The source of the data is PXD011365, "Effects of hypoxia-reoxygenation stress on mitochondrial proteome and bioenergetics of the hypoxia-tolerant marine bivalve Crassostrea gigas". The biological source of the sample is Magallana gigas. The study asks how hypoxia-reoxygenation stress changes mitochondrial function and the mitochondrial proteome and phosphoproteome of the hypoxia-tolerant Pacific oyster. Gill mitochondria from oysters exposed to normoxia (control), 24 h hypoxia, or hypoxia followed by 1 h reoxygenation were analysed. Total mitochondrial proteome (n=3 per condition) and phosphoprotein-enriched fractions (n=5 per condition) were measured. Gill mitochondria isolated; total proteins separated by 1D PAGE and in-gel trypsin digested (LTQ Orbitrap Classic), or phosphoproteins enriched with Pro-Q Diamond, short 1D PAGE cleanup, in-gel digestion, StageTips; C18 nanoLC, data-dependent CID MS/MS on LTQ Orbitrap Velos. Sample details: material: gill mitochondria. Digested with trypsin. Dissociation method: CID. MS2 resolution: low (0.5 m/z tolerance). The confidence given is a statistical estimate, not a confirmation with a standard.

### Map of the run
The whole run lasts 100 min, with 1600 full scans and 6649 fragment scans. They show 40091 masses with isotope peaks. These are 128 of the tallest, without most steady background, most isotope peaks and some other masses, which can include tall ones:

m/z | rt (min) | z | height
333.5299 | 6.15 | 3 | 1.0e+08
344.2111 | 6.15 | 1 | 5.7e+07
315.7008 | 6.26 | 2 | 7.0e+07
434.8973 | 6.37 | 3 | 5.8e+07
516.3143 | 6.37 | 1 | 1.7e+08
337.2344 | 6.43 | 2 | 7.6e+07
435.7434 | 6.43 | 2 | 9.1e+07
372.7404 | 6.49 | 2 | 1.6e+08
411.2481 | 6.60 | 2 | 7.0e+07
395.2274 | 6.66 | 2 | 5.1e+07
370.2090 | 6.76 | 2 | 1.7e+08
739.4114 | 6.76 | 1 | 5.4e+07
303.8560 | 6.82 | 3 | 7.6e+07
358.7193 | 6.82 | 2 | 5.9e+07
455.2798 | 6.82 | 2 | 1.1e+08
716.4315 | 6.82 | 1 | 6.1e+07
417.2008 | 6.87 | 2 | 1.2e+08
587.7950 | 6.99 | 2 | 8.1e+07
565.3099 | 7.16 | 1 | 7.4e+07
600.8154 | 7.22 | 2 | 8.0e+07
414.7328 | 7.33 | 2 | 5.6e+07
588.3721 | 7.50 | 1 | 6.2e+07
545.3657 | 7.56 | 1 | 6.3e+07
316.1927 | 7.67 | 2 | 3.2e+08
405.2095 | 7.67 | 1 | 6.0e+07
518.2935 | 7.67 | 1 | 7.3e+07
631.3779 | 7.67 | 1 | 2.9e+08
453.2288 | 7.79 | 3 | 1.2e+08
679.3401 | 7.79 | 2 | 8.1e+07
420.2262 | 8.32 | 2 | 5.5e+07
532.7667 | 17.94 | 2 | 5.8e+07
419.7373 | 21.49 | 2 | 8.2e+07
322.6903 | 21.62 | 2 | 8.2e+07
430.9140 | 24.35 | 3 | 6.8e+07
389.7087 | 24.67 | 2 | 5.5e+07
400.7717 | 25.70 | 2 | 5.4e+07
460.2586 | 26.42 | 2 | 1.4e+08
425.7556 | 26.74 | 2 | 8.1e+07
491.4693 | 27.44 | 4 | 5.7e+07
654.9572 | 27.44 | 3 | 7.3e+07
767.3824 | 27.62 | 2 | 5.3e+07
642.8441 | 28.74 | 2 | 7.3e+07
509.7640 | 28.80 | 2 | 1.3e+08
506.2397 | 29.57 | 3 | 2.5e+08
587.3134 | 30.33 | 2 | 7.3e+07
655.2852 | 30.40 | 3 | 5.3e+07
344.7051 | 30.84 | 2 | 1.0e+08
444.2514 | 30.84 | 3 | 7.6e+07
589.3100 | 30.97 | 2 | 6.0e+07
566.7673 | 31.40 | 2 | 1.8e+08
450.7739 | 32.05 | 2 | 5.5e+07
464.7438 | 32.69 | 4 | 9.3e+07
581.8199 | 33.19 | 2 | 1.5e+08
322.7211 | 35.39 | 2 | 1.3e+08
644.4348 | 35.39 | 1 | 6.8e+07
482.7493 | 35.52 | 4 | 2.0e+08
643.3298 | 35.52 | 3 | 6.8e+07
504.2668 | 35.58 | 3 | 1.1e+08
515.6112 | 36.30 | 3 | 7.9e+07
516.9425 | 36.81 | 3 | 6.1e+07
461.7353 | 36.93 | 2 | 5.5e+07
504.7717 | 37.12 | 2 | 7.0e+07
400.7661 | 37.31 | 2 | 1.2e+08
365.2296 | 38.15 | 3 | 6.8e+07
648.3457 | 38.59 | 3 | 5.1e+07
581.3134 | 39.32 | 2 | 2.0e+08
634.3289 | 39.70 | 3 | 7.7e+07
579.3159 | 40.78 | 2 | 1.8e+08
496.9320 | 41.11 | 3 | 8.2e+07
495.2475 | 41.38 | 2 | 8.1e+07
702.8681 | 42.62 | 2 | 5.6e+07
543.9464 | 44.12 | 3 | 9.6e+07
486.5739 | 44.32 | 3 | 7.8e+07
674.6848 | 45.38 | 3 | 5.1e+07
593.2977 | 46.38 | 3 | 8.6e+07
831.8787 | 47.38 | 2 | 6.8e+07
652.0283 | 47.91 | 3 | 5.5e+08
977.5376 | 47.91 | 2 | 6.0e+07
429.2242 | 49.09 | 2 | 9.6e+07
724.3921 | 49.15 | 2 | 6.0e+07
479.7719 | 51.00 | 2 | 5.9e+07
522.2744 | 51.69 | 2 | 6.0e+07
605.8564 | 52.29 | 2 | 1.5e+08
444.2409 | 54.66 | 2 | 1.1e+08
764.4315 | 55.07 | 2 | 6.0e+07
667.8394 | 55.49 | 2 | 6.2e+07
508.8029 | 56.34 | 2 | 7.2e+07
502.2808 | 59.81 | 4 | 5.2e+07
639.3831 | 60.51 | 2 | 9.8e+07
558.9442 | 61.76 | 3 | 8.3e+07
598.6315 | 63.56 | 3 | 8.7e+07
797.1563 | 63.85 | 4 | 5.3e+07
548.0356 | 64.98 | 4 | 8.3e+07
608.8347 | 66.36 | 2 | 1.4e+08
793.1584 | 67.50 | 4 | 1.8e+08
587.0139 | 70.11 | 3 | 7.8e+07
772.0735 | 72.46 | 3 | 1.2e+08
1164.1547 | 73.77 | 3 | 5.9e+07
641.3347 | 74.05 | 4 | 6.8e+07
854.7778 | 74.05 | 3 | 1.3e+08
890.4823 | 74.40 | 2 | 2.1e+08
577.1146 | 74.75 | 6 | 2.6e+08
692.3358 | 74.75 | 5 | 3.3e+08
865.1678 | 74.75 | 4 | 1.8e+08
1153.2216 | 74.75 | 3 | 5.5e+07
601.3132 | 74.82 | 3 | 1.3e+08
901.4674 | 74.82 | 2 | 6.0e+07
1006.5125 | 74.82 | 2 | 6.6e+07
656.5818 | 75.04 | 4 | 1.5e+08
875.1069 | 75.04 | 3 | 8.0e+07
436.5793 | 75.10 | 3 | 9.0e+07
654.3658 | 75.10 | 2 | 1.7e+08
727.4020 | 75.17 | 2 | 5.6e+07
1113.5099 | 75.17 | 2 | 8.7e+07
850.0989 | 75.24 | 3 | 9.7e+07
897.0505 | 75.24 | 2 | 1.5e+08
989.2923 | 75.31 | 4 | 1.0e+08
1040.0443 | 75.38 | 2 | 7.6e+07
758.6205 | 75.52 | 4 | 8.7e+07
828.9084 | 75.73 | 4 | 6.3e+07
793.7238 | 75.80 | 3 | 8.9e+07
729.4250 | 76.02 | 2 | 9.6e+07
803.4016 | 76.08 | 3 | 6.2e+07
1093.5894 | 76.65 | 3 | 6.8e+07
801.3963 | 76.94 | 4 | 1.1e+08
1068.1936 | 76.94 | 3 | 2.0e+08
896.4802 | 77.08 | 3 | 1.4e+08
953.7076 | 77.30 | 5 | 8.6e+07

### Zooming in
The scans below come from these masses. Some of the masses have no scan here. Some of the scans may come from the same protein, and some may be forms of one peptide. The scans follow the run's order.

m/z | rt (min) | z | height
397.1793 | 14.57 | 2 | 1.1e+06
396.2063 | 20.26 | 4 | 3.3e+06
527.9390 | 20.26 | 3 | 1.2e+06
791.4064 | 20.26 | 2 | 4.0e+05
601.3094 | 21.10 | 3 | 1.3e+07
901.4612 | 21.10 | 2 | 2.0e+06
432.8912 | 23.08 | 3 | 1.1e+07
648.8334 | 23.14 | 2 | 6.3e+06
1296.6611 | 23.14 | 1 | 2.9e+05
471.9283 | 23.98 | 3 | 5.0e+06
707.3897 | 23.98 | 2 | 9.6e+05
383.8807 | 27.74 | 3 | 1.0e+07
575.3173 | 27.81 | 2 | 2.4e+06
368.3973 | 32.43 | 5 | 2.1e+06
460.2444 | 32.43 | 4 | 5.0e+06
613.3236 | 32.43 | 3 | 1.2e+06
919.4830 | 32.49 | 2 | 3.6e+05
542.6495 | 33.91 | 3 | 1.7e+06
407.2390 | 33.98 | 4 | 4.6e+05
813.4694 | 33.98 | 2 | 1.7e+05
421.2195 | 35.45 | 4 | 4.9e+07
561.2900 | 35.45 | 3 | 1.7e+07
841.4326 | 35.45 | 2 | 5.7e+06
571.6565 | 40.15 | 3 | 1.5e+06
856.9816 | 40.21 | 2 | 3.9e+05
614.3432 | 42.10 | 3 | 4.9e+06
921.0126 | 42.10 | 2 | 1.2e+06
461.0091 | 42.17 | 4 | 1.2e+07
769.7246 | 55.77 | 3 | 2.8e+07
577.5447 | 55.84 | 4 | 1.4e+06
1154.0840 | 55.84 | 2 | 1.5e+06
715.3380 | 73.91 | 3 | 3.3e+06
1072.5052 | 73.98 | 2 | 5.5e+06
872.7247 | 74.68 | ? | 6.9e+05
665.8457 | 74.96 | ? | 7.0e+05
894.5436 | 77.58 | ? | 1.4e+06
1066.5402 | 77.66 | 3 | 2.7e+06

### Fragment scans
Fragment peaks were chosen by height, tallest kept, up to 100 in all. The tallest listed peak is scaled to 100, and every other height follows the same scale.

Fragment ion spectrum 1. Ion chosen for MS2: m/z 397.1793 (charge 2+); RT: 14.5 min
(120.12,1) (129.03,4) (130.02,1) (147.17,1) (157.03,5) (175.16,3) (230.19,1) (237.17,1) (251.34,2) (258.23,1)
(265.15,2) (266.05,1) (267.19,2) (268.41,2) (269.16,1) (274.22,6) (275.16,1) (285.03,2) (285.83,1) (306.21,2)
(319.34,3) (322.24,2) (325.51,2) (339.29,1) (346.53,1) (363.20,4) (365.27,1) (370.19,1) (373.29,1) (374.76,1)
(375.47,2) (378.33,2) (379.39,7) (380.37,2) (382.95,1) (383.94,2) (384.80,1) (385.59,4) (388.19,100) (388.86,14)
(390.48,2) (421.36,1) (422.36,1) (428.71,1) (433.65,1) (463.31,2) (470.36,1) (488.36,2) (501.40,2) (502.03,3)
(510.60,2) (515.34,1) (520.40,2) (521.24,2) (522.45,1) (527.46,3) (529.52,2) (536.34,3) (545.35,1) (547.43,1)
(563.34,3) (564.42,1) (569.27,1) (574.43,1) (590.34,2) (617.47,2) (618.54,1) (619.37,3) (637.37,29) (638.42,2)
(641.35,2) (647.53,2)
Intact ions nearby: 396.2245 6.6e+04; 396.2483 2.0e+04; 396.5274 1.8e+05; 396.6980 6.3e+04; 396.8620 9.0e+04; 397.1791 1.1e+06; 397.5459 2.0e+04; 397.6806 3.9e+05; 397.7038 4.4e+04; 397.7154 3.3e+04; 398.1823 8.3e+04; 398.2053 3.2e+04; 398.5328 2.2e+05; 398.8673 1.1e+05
Candidate peptides:
#1 GVTDDMR (confidence 85%)
Source protein: Succinate-semialdehyde dehydrogenase, mitochondrial (CGI_10008392, K1PV02, Magallana gigas)
Labelled peaks: 175.16 (y1), 319.34 (y5²⁺), 388.19 (p-H2O²⁺), 536.34 (y4), 637.37 (y5), 638.42 (y5 isotope)

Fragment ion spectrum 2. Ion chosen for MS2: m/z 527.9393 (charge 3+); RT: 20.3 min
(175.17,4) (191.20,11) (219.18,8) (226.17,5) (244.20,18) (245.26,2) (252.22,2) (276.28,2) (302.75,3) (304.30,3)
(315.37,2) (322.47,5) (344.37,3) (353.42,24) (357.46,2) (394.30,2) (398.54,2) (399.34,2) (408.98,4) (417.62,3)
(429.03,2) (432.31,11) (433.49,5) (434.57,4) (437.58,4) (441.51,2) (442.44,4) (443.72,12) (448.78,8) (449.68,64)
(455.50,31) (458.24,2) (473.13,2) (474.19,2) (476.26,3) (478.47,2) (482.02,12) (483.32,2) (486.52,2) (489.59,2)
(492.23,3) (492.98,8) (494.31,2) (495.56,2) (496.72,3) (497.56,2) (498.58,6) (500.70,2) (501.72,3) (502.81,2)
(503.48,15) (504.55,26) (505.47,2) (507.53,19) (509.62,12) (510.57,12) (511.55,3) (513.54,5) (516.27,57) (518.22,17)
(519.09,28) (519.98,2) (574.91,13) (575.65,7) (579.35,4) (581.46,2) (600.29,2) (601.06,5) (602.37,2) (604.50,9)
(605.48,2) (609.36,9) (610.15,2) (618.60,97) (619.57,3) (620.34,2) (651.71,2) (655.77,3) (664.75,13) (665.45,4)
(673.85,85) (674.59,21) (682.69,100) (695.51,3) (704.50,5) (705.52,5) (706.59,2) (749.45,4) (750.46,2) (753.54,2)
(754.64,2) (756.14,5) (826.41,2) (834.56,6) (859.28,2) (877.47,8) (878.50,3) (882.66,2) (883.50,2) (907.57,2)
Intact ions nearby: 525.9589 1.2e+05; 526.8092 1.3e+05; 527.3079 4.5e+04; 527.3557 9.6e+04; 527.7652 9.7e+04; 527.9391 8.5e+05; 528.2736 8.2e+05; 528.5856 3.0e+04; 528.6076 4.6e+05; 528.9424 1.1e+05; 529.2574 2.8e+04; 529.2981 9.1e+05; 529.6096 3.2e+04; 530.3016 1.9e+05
Candidate peptides:
#1 AFQSWKETTAKER (confidence 99%)
Source protein: Succinate-semialdehyde dehydrogenase, mitochondrial (CGI_10008392, K1PV02, Magallana gigas)
Labelled peaks: 175.17 (y1), 191.20 (a2), 219.18 (b2), 304.30 (y2), 353.42 (y6²⁺), 432.31 (y3), 455.50 (y11³⁺), 482.02 (y8²⁺), 503.48 (y4), 504.55 (y12³⁺), 574.91 (y9²⁺), 604.50 (y5), 605.48 (y5 isotope), 618.60 (y10²⁺), 682.69 (y11²⁺), 705.52 (y6), 706.59 (y6 isotope), 756.14 (y12²⁺), 834.56 (y7), 877.47 (b7), 878.50 (b7 isotope)

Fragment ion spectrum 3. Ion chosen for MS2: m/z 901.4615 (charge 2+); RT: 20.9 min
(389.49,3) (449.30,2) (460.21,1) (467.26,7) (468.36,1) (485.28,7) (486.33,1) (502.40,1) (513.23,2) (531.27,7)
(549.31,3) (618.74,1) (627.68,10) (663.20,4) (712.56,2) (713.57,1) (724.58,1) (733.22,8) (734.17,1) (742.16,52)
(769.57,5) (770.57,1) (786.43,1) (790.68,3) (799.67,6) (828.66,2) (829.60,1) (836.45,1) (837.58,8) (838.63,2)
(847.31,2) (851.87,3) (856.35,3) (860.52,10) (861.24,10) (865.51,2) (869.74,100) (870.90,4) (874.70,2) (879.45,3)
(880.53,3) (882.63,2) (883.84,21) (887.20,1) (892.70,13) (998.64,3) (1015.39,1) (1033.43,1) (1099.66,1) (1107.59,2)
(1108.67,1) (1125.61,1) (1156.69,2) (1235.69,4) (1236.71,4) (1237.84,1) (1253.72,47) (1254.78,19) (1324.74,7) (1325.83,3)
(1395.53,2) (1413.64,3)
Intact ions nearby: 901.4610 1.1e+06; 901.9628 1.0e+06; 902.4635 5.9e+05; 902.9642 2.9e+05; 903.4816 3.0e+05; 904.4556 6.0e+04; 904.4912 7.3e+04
Candidate peptides:
#1 M[Oxidation]GDGTAPGTTQGPLINKK (confidence 99%)
Source protein: Succinate-semialdehyde dehydrogenase, mitochondrial (CGI_10008392, K1PV02, Magallana gigas)
Labelled peaks: 389.49 (y3), 485.28 (y4-NH3), 486.33 (y4-NH3 isotope), 531.27 (b6-H2O), 549.31 (b6), 627.68 (y12²⁺), 663.20 (y13²⁺), 733.22 (y15-H2O²⁺), 742.16 (y15²⁺), 769.57 (y7), 770.57 (y7 isotope), 799.67 (y16²⁺), 879.45 (y8-H2O), 880.53 (y8-NH3), 892.70 (p-H2O²⁺), 998.64 (y9), 1235.69 (y12-H2O), 1236.71 (y12-NH3), 1237.84 (y12-NH3 isotope), 1253.72 (y12), 1254.78 (y12 isotope), 1324.74 (y13), 1325.83 (y13 isotope), 1413.64 (b15)

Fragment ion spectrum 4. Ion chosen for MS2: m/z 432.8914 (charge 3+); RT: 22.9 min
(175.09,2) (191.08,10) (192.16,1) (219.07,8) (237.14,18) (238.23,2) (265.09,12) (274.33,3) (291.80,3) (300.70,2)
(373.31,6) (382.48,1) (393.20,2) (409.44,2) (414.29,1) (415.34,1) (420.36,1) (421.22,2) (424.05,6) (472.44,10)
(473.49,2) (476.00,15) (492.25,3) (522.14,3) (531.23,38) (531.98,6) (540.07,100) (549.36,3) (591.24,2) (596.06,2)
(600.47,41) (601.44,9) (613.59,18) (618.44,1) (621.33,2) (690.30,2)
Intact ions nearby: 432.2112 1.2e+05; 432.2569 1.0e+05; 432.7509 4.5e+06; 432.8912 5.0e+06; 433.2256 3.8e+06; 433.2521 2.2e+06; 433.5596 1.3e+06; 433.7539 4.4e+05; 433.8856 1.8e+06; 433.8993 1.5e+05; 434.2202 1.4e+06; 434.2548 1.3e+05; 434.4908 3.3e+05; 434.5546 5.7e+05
Against scan 2, the neutral mass is about 285.14 Da lighter. Shared peaks include scan 2's b2. Moved by the same mass, divided by the ion's charge: that scan's y7 to 549.36 (y5 here), y10²⁺ to 476.00 (y8²⁺ here), y11²⁺ to 540.07 (y9²⁺ here), y12²⁺ to 613.59 (y10²⁺ here).
Candidate peptides:
#1 AFQSWKETTAK (confidence 99%)
Source protein: Succinate-semialdehyde dehydrogenase, mitochondrial (CGI_10008392, K1PV02, Magallana gigas)
Labelled peaks: 191.08 (a2), 219.07 (b2), 476.00 (y8²⁺), 540.07 (y9²⁺), 549.36 (y5), 613.59 (y10²⁺)

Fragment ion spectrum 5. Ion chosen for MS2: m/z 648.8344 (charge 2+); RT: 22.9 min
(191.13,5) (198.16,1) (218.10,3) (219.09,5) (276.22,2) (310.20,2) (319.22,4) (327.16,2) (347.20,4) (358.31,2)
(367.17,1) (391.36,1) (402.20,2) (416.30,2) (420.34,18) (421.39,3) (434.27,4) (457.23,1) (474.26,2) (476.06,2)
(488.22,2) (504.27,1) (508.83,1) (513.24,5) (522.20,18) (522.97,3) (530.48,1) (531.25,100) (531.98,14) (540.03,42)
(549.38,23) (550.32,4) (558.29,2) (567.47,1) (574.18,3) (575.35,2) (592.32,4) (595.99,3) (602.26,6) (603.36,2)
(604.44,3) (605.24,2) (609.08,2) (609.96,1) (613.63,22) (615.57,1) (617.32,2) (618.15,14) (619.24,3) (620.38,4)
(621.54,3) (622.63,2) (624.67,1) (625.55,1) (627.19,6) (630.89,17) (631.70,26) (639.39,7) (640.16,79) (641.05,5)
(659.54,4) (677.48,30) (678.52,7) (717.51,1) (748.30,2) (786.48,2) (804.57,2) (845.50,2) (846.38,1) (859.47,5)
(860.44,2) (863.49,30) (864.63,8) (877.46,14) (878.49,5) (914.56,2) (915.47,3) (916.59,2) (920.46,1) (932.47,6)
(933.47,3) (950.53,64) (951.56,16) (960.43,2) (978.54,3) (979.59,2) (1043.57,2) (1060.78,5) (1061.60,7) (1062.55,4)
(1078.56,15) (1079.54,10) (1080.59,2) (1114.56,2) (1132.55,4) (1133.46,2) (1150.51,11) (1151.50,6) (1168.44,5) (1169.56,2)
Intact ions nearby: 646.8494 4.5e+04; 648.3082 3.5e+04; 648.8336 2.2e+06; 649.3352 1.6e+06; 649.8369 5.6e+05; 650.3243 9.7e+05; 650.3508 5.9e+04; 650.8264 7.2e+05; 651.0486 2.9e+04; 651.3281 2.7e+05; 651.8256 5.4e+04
Same neutral mass as scan 4, in a different charge state and at about the same time. Recurring here: scan 4's b2, y5, y9²⁺ and y10²⁺.
Candidate peptides:
#1 AFQSWKETTAK (confidence 99%)
Source protein: Succinate-semialdehyde dehydrogenase, mitochondrial (CGI_10008392, K1PV02, Magallana gigas)
Labelled peaks: 191.13 (a2), 218.10 (y2), 219.09 (b2), 347.20 (b3), 402.20 (y4-H2O), 416.30 (b4-H2O), 420.34 (y4), 421.39 (y4 isotope), 434.27 (b4), 540.03 (y9²⁺), 549.38 (y5), 550.32 (y5 isotope), 592.32 (a5), 602.26 (b5-H2O), 613.63 (y10²⁺), 620.38 (b5), 640.16 (p-H2O²⁺), 677.48 (y6), 678.52 (y6 isotope), 859.47 (b7-H2O), 863.49 (y7), 864.63 (y7 isotope), 877.46 (b7), 878.49 (b7 isotope), 932.47 (y8-H2O), 950.53 (y8), 951.56 (y8 isotope), 978.54 (b8), 979.59 (b8 isotope), 1078.56 (y9), 1132.55 (b10-H2O), 1150.51 (b10), 1151.50 (b10 isotope)

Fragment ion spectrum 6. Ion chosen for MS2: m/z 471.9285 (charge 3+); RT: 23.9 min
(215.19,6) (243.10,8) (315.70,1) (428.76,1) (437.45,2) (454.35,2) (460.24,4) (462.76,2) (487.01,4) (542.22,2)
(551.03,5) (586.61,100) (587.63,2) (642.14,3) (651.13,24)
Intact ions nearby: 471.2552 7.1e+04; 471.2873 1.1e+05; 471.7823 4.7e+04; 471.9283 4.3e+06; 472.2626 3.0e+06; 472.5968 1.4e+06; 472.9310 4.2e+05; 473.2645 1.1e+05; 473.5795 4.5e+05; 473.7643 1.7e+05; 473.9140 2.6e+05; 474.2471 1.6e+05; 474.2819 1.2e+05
Candidate peptides:
#1 IEAQVQDAVGKGAK (confidence 99%)
Source protein: Succinate-semialdehyde dehydrogenase, mitochondrial (CGI_10008392, K1PV02, Magallana gigas)
Labelled peaks: 215.19 (a2), 243.10 (b2), 460.24 (y5), 487.01 (y10²⁺), 551.03 (y11²⁺), 586.61 (y12²⁺), 651.13 (y13²⁺)

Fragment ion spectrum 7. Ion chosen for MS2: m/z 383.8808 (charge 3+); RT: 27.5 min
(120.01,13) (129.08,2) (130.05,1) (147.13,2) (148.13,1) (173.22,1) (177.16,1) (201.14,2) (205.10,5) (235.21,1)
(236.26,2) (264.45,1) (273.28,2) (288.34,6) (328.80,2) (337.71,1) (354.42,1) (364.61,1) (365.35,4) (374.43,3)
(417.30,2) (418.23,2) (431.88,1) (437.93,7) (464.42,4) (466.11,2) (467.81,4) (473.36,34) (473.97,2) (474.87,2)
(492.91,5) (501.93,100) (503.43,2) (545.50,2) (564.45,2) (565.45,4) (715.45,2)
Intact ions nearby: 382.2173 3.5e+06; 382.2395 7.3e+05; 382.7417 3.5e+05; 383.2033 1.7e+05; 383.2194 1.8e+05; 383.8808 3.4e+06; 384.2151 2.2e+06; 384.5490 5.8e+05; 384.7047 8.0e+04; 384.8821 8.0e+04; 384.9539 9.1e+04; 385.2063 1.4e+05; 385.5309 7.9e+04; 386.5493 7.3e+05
Candidate peptides:
#1 FGATVEKELR (confidence 99%)
Source protein: Succinate-semialdehyde dehydrogenase, mitochondrial (CGI_10008392, K1PV02, Magallana gigas)
Labelled peaks: 120.01 (Imm-F), 205.10 (b2), 288.34 (y2), 417.30 (y3), 437.93 (y7²⁺), 464.42 (y8-H2O²⁺), 473.36 (y8²⁺), 492.91 (y9-H2O²⁺), 501.93 (y9²⁺), 715.45 (b7-H2O)

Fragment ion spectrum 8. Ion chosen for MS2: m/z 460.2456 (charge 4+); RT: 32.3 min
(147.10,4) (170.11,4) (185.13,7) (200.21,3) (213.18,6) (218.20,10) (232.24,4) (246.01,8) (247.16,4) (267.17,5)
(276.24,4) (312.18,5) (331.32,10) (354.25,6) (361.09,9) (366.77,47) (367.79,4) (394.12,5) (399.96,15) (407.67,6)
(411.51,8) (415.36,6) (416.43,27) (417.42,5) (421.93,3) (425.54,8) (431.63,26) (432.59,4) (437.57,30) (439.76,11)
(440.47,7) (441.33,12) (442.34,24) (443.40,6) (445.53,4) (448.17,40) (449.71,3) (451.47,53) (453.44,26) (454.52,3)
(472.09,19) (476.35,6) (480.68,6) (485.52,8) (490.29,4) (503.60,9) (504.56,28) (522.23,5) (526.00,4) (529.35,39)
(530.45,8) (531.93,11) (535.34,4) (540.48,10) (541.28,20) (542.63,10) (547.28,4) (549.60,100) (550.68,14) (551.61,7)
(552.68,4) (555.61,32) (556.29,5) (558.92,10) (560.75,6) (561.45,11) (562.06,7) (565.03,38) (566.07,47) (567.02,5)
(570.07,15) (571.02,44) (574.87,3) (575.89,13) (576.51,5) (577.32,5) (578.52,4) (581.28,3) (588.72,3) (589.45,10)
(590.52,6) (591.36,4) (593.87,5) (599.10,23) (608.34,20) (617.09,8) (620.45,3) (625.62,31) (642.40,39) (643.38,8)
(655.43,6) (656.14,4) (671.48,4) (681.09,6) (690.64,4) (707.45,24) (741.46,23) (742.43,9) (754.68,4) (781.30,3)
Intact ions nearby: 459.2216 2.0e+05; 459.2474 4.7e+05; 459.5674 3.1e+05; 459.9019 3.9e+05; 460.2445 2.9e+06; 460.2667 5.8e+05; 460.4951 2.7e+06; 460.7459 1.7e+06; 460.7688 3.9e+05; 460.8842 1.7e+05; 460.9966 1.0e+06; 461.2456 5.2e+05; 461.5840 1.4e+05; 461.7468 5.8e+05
Candidate peptides:
#1 RWGELVHENKEELAK (confidence 99%)
Source protein: Succinate-semialdehyde dehydrogenase, mitochondrial (CGI_10008392, K1PV02, Magallana gigas)
Labelled peaks: 147.10 (y1), 218.20 (y2), 331.32 (y3), 366.77 (y9³⁺), 416.43 (y7²⁺), 437.57 (y11³⁺), 439.76 (b7²⁺), 442.34 (y4-H2O), 504.56 (b8²⁺), 529.35 (b4), 530.45 (b4 isotope), 549.60 (y9²⁺), 561.45 (b9²⁺ or y14³⁺), 565.03 (b14³⁺), 589.45 (y5), 599.10 (y10²⁺), 625.62 (b10²⁺), 642.40 (b5), 643.38 (b5 isotope), 741.46 (b6), 742.43 (b6 isotope)

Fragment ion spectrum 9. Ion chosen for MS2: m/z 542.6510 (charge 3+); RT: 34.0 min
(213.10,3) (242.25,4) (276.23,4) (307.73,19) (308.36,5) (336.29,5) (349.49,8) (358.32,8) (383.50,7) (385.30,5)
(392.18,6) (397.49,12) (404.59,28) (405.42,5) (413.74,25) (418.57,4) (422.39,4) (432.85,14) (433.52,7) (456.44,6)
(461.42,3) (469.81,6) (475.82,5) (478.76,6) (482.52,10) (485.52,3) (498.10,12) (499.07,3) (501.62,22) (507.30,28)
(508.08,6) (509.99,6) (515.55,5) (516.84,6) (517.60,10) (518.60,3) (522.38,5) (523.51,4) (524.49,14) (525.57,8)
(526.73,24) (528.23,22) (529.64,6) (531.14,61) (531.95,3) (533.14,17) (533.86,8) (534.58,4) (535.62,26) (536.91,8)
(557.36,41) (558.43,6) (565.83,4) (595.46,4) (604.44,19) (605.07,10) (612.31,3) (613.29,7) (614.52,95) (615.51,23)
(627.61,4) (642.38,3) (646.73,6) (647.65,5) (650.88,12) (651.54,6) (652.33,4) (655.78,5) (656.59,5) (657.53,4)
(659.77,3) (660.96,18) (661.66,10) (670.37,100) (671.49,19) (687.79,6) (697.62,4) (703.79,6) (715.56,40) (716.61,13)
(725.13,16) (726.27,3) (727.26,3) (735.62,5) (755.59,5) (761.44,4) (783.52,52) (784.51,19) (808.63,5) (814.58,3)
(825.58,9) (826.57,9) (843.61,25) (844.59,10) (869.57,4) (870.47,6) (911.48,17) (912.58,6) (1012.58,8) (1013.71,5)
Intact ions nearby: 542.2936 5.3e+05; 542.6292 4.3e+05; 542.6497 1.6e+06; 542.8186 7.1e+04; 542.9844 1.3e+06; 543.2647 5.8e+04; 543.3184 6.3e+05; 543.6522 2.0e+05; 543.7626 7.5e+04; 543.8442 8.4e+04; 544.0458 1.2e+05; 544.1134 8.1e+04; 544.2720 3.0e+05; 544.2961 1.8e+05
Candidate peptides:
#1 RVEGDIIQTPIKTR (confidence 99%)
Source protein: Succinate-semialdehyde dehydrogenase, mitochondrial (CGI_10008392, K1PV02, Magallana gigas)
Labelled peaks: 276.23 (y2), 358.32 (y6²⁺), 385.30 (b3), 422.39 (y7²⁺), 498.10 (b9-H2O²⁺), 535.62 (y9²⁺), 536.91 (p-H2O³⁺), 557.36 (b5), 558.43 (b5 isotope), 614.52 (y5), 615.51 (y5 isotope), 670.37 (b6), 671.49 (b6 isotope), 715.56 (y6), 716.61 (y6 isotope), 735.62 (y13²⁺), 783.52 (b7), 784.51 (b7 isotope), 825.58 (y7-H2O), 843.61 (y7), 844.59 (y7 isotope), 911.48 (b8), 912.58 (b8 isotope), 1012.58 (b9), 1013.71 (b9 isotope)

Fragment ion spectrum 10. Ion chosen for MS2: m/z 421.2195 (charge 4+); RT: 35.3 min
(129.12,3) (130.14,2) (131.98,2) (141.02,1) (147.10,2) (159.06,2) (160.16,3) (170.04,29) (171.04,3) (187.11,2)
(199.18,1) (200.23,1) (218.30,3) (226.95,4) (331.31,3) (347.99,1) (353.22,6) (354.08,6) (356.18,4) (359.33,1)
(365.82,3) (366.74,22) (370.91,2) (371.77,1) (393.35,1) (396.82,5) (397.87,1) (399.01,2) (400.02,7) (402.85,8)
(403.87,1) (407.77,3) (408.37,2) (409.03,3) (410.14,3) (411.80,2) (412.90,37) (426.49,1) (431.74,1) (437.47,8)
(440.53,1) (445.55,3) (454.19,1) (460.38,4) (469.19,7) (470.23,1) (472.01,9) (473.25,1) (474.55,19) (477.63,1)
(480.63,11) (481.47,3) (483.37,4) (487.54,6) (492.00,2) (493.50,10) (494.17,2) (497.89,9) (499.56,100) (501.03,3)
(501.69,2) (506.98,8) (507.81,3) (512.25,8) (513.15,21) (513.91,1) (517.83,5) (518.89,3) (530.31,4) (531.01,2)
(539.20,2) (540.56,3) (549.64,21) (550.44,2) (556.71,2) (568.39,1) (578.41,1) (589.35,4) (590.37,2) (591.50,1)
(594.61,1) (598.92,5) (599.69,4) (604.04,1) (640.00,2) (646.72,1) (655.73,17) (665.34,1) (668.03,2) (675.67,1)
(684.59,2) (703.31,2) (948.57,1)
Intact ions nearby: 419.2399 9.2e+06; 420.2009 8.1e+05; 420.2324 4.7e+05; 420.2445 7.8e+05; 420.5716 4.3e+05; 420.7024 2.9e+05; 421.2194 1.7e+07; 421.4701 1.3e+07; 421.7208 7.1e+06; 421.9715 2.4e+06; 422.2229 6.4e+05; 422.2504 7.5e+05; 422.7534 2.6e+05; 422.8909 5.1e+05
Compared with scan 8, this peptide measures about 156.10 Da lighter. The peaks in common include scan 8's y2, y3, y5, y9²⁺, y9³⁺ and y10²⁺.
Candidate peptides:
#1 WGELVHENKEELAK (confidence 99%)
Source protein: Succinate-semialdehyde dehydrogenase, mitochondrial (CGI_10008392, K1PV02, Magallana gigas)
Labelled peaks: 129.12 (y1-H2O), 218.30 (y2), 331.31 (y3), 366.74 (y9³⁺), 460.38 (y4), 472.01 (y8-H2O²⁺), 480.63 (y8²⁺ or y12³⁺), 493.50 (y13-H2O³⁺), 499.56 (y13³⁺), 549.64 (y9²⁺), 589.35 (y5), 590.37 (y5 isotope), 598.92 (y10²⁺), 655.73 (y11²⁺)

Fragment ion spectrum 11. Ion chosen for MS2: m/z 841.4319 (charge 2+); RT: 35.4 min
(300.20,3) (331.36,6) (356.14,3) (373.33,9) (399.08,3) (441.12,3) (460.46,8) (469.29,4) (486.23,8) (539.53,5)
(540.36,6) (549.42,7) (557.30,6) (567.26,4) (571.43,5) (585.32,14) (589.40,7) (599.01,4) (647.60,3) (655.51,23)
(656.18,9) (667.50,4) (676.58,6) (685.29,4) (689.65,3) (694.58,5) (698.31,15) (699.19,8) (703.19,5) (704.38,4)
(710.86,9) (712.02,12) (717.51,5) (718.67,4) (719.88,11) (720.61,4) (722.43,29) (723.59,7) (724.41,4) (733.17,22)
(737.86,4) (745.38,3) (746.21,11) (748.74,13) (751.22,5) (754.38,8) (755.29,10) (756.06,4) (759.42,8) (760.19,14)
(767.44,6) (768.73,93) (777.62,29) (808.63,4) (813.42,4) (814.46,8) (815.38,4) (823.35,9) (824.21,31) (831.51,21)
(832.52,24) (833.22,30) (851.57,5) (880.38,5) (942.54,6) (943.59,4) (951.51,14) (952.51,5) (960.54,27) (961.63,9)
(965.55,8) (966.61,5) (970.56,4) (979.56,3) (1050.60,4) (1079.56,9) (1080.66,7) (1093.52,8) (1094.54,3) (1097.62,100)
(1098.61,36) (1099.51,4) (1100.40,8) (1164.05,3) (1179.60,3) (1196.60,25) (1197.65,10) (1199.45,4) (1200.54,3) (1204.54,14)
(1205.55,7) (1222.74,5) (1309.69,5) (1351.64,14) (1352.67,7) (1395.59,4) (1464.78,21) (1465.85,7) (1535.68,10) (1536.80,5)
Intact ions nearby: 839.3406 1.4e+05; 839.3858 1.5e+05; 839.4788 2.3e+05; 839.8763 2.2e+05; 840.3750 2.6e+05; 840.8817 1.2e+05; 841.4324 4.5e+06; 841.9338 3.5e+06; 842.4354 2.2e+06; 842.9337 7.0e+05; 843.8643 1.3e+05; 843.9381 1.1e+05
Same neutral mass as scan 10, at another charge and at about the same time. The peaks in common include that scan's y3, y4, y5, y9²⁺, y10²⁺ and y11²⁺.
Candidate peptides:
#1 WGELVHENKEELAK (confidence 99%)
Source protein: Succinate-semialdehyde dehydrogenase, mitochondrial (CGI_10008392, K1PV02, Magallana gigas)
Labelled peaks: 331.36 (y3), 373.33 (b3), 460.46 (y4), 486.23 (b4), 549.42 (y9²⁺), 557.30 (a5), 567.26 (b5-H2O), 571.43 (y5-H2O), 585.32 (b5), 589.40 (y5), 599.01 (y10²⁺), 655.51 (y11²⁺), 717.51 (y6), 719.88 (y12²⁺), 722.43 (b6), 723.59 (b6 isotope), 748.74 (y13²⁺), 768.73 (b13²⁺), 813.42 (y7-H2O), 814.46 (y7-NH3), 815.38 (y7-NH3 isotope), 831.51 (y7), 832.52 (p-H2O²⁺), 851.57 (b7), 942.54 (y8-H2O), 960.54 (y8), 961.63 (y8 isotope), 965.55 (b8), 966.61 (b8 isotope), 1079.56 (y9-H2O), 1093.52 (b9), 1094.54 (b9 isotope), 1097.62 (y9), 1098.61 (y9 isotope), 1179.60 (y10-NH3), 1196.60 (y10), 1197.65 (y10 isotope), 1204.54 (b10-H2O), 1222.74 (b10), 1309.69 (y11), 1351.64 (b11), 1352.67 (b11 isotope), 1464.78 (b12), 1465.85 (b12 isotope), 1535.68 (b13), 1536.80 (b13 isotope)

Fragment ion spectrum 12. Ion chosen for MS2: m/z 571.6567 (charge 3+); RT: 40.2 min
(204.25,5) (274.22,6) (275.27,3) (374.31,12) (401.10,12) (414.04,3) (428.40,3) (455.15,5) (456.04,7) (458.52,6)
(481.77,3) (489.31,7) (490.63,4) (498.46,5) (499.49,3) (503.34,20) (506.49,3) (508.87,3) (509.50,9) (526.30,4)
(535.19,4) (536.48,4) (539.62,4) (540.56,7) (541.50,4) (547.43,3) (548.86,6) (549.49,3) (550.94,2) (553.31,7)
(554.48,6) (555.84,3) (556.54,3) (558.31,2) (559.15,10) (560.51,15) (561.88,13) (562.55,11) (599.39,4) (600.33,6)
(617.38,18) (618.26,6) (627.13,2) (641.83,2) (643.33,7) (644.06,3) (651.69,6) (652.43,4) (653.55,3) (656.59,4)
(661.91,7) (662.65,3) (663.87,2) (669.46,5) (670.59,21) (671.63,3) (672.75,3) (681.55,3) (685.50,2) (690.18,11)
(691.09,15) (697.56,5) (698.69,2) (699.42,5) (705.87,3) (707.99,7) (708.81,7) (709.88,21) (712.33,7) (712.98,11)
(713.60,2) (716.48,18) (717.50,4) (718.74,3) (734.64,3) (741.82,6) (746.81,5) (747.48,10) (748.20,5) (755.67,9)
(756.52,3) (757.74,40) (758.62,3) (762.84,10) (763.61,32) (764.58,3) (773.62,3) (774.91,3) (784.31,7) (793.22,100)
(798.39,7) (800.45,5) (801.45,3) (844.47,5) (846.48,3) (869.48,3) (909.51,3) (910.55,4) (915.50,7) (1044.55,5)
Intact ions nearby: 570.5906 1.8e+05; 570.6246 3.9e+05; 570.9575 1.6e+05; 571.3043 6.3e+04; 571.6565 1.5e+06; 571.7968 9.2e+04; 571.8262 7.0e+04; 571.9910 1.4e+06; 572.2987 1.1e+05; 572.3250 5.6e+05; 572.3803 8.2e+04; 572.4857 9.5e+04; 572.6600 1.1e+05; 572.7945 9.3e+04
Candidate peptides:
#1 KAVEKIEAQVQDAVGK (confidence 99%)
Source protein: Succinate-semialdehyde dehydrogenase, mitochondrial (CGI_10008392, K1PV02, Magallana gigas)
Labelled peaks: 204.25 (y2), 374.31 (y4), 428.40 (b4), 489.31 (y5), 556.54 (b5), 617.38 (y6), 618.26 (y6 isotope), 669.46 (b6), 670.59 (b12²⁺), 716.48 (y7), 717.50 (y7 isotope), 755.67 (b14²⁺), 757.74 (y14²⁺), 793.22 (y15²⁺), 844.47 (y8), 869.48 (b8), 915.50 (y9), 1044.55 (y10)

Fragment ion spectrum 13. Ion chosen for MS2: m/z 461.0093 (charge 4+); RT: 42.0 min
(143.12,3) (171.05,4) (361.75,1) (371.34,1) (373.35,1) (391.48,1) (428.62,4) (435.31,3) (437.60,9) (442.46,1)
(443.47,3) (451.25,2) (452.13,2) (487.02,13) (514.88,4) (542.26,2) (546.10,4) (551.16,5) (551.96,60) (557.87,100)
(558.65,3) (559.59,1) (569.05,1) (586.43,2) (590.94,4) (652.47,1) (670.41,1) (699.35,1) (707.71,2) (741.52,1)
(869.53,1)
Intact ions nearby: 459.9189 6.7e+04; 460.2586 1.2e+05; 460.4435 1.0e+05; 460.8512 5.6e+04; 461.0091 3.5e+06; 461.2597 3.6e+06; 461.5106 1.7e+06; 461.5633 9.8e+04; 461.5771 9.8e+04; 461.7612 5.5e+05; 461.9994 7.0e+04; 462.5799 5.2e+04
Against scan 6, the neutral mass is about 427.24 Da heavier. The peaks in common include that scan's y10²⁺, y11²⁺ and y12²⁺.
Candidate peptides:
#1 AVEKIEAQVQDAVGKGAK (confidence 99%)
Source protein: Succinate-semialdehyde dehydrogenase, mitochondrial (CGI_10008392, K1PV02, Magallana gigas)
Labelled peaks: 143.12 (a2), 171.05 (b2), 435.31 (b8²⁺), 437.60 (y9²⁺), 443.47 (y5-NH3), 487.02 (y10²⁺), 514.88 (y15³⁺), 551.16 (y11²⁺), 551.96 (y16-H2O³⁺), 557.87 (y16³⁺), 586.43 (y12²⁺), 590.94 (y17³⁺), 707.71 (y14²⁺)

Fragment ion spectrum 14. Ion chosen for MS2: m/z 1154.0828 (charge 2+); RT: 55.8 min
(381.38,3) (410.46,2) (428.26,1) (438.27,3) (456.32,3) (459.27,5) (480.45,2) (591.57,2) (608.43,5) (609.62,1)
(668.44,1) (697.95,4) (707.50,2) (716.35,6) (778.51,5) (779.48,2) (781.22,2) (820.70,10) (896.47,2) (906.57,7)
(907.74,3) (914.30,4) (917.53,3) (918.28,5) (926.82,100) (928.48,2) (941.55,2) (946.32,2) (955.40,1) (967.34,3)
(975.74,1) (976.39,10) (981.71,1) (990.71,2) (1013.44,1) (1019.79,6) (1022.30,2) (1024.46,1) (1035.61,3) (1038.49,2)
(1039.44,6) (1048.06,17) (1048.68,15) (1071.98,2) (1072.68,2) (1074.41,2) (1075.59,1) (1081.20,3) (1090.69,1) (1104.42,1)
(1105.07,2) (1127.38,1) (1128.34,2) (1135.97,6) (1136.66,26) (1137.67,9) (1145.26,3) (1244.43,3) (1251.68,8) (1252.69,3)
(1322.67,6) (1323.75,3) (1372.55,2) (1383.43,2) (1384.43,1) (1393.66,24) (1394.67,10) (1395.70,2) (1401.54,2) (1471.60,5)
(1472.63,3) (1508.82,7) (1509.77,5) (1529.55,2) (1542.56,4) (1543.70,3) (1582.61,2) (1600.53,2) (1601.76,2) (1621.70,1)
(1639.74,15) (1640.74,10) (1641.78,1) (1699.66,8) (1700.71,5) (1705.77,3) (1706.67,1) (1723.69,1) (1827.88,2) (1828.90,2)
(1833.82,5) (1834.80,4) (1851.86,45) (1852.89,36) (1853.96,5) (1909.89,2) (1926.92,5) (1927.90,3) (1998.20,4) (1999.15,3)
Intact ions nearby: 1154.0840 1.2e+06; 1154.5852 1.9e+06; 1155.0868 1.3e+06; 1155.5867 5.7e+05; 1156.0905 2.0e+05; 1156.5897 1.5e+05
Candidate peptides:
#1 VIGSVPDMDAADTEKAVQVAYK (confidence 99%)
Source protein: Succinate-semialdehyde dehydrogenase, mitochondrial (CGI_10008392, K1PV02, Magallana gigas)
Labelled peaks: 438.27 (b5-H2O), 456.32 (b5), 608.43 (y5), 609.62 (y5 isotope), 707.50 (y6), 778.51 (y7), 779.48 (y7 isotope), 820.70 (y15²⁺), 906.57 (y8), 907.74 (y8 isotope), 926.82 (y17²⁺), 967.34 (b10-H2O), 976.39 (y18²⁺), 1035.61 (y9), 1038.49 (b11-H2O), 1048.06 (y20²⁺), 1136.66 (y10), 1137.67 (y10 isotope), 1251.68 (y11), 1252.69 (y11 isotope), 1322.67 (y12), 1323.75 (y12 isotope), 1393.66 (y13), 1394.67 (y13 isotope), 1401.54 (b14), 1508.82 (y14), 1509.77 (y14 isotope), 1639.74 (y15), 1640.74 (y15 isotope), 1699.66 (b17), 1700.71 (b17 isotope), 1827.88 (b18), 1828.90 (b18 isotope), 1833.82 (y17-H2O), 1851.86 (y17), 1852.89 (y17 isotope), 1926.92 (b19), 1927.90 (b19 isotope)

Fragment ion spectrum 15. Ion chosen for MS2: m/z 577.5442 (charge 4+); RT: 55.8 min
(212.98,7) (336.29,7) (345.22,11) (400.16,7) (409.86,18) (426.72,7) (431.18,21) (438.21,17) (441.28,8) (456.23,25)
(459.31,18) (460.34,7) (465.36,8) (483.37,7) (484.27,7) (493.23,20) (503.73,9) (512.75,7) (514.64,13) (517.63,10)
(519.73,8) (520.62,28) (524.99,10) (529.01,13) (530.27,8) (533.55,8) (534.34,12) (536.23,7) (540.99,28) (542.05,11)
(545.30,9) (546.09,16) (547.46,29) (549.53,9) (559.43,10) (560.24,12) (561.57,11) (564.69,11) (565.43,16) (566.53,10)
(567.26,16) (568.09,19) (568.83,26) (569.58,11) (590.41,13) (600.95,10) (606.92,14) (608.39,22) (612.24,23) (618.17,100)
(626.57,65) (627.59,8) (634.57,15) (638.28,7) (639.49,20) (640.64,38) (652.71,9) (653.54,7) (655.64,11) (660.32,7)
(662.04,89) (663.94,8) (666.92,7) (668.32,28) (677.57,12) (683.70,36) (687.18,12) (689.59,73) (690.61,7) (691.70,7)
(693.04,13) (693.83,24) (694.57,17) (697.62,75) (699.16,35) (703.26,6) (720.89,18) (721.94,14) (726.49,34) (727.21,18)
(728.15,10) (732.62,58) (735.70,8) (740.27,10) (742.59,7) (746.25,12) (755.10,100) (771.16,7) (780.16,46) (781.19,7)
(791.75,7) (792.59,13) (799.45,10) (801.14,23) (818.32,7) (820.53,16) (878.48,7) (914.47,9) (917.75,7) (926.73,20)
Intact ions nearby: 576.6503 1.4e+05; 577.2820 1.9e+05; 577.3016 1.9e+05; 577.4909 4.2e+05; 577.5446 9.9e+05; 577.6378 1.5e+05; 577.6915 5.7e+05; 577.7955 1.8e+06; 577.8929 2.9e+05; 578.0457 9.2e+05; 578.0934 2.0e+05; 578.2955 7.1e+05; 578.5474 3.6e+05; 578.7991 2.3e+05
The same neutral mass as scan 14, at another charge and at about the same time. Recurring here: that scan's b5, y5, y15²⁺ and y17²⁺.
Candidate peptides:
#1 VIGSVPDMDAADTEKAVQVAYK (confidence 90%)
Source protein: Succinate-semialdehyde dehydrogenase, mitochondrial (CGI_10008392, K1PV02, Magallana gigas)
Labelled peaks: 212.98 (b2), 438.21 (b5-H2O), 456.23 (b5), 529.01 (b11²⁺), 608.39 (y5), 618.17 (y17³⁺), 626.57 (y11²⁺), 662.04 (y12²⁺), 668.32 (b7), 697.62 (y13²⁺), 699.16 (y20³⁺), 755.10 (y14²⁺), 799.45 (b8), 801.14 (b16²⁺), 820.53 (y15²⁺), 914.47 (b9 or b18²⁺), 926.73 (y17²⁺)

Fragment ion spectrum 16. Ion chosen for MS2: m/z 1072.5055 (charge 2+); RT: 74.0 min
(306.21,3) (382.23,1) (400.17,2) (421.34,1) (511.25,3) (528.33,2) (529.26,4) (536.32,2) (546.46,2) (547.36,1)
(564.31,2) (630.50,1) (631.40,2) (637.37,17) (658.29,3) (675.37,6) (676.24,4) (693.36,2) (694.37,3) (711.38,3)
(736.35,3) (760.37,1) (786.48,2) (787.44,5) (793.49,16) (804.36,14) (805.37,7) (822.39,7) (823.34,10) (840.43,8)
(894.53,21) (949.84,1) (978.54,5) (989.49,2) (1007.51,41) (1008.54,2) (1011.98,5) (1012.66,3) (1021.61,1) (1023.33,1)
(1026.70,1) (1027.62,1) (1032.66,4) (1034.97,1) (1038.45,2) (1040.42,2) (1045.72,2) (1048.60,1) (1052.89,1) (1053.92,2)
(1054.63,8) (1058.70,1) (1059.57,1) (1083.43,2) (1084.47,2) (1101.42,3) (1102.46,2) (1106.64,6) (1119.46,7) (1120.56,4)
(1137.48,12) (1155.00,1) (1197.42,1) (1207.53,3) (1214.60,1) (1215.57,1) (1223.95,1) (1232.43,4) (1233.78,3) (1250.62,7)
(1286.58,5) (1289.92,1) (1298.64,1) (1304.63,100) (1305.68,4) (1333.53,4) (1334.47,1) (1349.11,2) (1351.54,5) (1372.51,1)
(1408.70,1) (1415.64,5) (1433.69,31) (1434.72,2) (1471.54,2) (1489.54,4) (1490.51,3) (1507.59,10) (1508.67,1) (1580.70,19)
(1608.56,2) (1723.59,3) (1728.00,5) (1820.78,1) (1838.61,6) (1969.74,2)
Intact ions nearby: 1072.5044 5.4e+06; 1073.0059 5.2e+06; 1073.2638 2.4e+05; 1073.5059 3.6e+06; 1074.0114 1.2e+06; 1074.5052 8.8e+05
Candidate peptides:
#1 STGGNFFEPTVLTGVTDDMR (confidence 99%)
Source protein: a variant or close relative of Succinate-semialdehyde dehydrogenase, mitochondrial (CGI_10008392, K1PV02, Magallana gigas)
Labelled peaks: 306.21 (y2), 637.37 (y5), 694.37 (b7-NH3), 711.38 (b7), 736.35 (y6), 793.49 (y7), 822.39 (b8-H2O), 823.34 (b8-NH3), 840.43 (b8), 894.53 (y8), 978.54 (y18²⁺), 1007.51 (y9), 1008.54 (y9 isotope), 1038.45 (b10), 1106.64 (y10), 1119.46 (b11-H2O), 1137.48 (b11), 1207.53 (y11), 1233.78 (b12-NH3), 1250.62 (b12), 1286.58 (y12-H2O), 1304.63 (y12), 1305.68 (y12 isotope), 1333.53 (b13-H2O), 1334.47 (b13-H2O isotope), 1351.54 (b13), 1415.64 (y13-H2O), 1433.69 (y13), 1434.72 (y13 isotope), 1507.59 (b15), 1508.67 (b15 isotope), 1580.70 (y14), 1728.00 (y15), 1969.74 (b19)

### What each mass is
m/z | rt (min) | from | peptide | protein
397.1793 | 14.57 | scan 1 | GVTDDMR | Succinate-semialdehyde dehydrogenase, mitochondrial (K1PV02)
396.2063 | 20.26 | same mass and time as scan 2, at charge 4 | AFQSWKETTAKER | Succinate-semialdehyde dehydrogenase, mitochondrial (K1PV02)
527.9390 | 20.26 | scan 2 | AFQSWKETTAKER | Succinate-semialdehyde dehydrogenase, mitochondrial (K1PV02)
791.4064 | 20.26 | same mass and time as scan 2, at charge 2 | AFQSWKETTAKER | Succinate-semialdehyde dehydrogenase, mitochondrial (K1PV02)
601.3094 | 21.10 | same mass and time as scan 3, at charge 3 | M[Oxidation]GDGTAPGTTQGPLINKK | Succinate-semialdehyde dehydrogenase, mitochondrial (K1PV02)
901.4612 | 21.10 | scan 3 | M[Oxidation]GDGTAPGTTQGPLINKK | Succinate-semialdehyde dehydrogenase, mitochondrial (K1PV02)
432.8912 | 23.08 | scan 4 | AFQSWKETTAK | Succinate-semialdehyde dehydrogenase, mitochondrial (K1PV02)
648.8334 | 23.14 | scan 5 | AFQSWKETTAK | Succinate-semialdehyde dehydrogenase, mitochondrial (K1PV02)
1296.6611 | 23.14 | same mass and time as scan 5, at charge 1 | AFQSWKETTAK | Succinate-semialdehyde dehydrogenase, mitochondrial (K1PV02)
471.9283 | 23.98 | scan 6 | IEAQVQDAVGKGAK | Succinate-semialdehyde dehydrogenase, mitochondrial (K1PV02)
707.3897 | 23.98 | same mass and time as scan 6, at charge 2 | IEAQVQDAVGKGAK | Succinate-semialdehyde dehydrogenase, mitochondrial (K1PV02)
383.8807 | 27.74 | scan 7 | FGATVEKELR | Succinate-semialdehyde dehydrogenase, mitochondrial (K1PV02)
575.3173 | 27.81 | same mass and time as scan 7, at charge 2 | FGATVEKELR | Succinate-semialdehyde dehydrogenase, mitochondrial (K1PV02)
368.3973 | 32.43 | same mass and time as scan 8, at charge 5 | RWGELVHENKEELAK | Succinate-semialdehyde dehydrogenase, mitochondrial (K1PV02)
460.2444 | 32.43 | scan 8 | RWGELVHENKEELAK | Succinate-semialdehyde dehydrogenase, mitochondrial (K1PV02)
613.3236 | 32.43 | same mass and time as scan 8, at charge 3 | RWGELVHENKEELAK | Succinate-semialdehyde dehydrogenase, mitochondrial (K1PV02)
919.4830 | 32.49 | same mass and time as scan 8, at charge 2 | RWGELVHENKEELAK | Succinate-semialdehyde dehydrogenase, mitochondrial (K1PV02)
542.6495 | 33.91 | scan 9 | RVEGDIIQTPIKTR | Succinate-semialdehyde dehydrogenase, mitochondrial (K1PV02)
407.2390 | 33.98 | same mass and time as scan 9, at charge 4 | RVEGDIIQTPIKTR | Succinate-semialdehyde dehydrogenase, mitochondrial (K1PV02)
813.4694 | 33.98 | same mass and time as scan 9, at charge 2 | RVEGDIIQTPIKTR | Succinate-semialdehyde dehydrogenase, mitochondrial (K1PV02)
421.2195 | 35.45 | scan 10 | WGELVHENKEELAK | Succinate-semialdehyde dehydrogenase, mitochondrial (K1PV02)
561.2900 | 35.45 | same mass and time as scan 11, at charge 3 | WGELVHENKEELAK | Succinate-semialdehyde dehydrogenase, mitochondrial (K1PV02)
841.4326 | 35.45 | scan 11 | WGELVHENKEELAK | Succinate-semialdehyde dehydrogenase, mitochondrial (K1PV02)
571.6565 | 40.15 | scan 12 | KAVEKIEAQVQDAVGK | Succinate-semialdehyde dehydrogenase, mitochondrial (K1PV02)
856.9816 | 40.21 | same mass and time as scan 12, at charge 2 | KAVEKIEAQVQDAVGK | Succinate-semialdehyde dehydrogenase, mitochondrial (K1PV02)
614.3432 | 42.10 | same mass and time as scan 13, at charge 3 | AVEKIEAQVQDAVGKGAK | Succinate-semialdehyde dehydrogenase, mitochondrial (K1PV02)
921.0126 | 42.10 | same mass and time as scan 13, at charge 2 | AVEKIEAQVQDAVGKGAK | Succinate-semialdehyde dehydrogenase, mitochondrial (K1PV02)
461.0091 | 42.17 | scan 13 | AVEKIEAQVQDAVGKGAK | Succinate-semialdehyde dehydrogenase, mitochondrial (K1PV02)
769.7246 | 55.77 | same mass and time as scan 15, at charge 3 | VIGSVPDMDAADTEKAVQVAYK | Succinate-semialdehyde dehydrogenase, mitochondrial (K1PV02)
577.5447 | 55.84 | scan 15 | VIGSVPDMDAADTEKAVQVAYK | Succinate-semialdehyde dehydrogenase, mitochondrial (K1PV02)
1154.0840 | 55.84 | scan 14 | VIGSVPDMDAADTEKAVQVAYK | Succinate-semialdehyde dehydrogenase, mitochondrial (K1PV02)
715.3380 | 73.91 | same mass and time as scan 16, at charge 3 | STGGNFFEPTVLTGVTDDMR | a variant or close relative of Succinate-semialdehyde dehydrogenase, mitochondrial (K1PV02)
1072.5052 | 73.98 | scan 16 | STGGNFFEPTVLTGVTDDMR | a variant or close relative of Succinate-semialdehyde dehydrogenase, mitochondrial (K1PV02)
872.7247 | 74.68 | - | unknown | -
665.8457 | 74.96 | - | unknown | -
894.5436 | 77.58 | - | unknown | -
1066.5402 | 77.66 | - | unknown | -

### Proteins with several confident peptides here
- Scans 1, 2, 3, 4, 5, 6, 7, 8, 9, 10, 11, 12, 13, 14, 15 and 16: 13 peptides of Succinate-semialdehyde dehydrogenase, mitochondrial (CGI_10008392, K1PV02, Magallana gigas) or of its close relatives.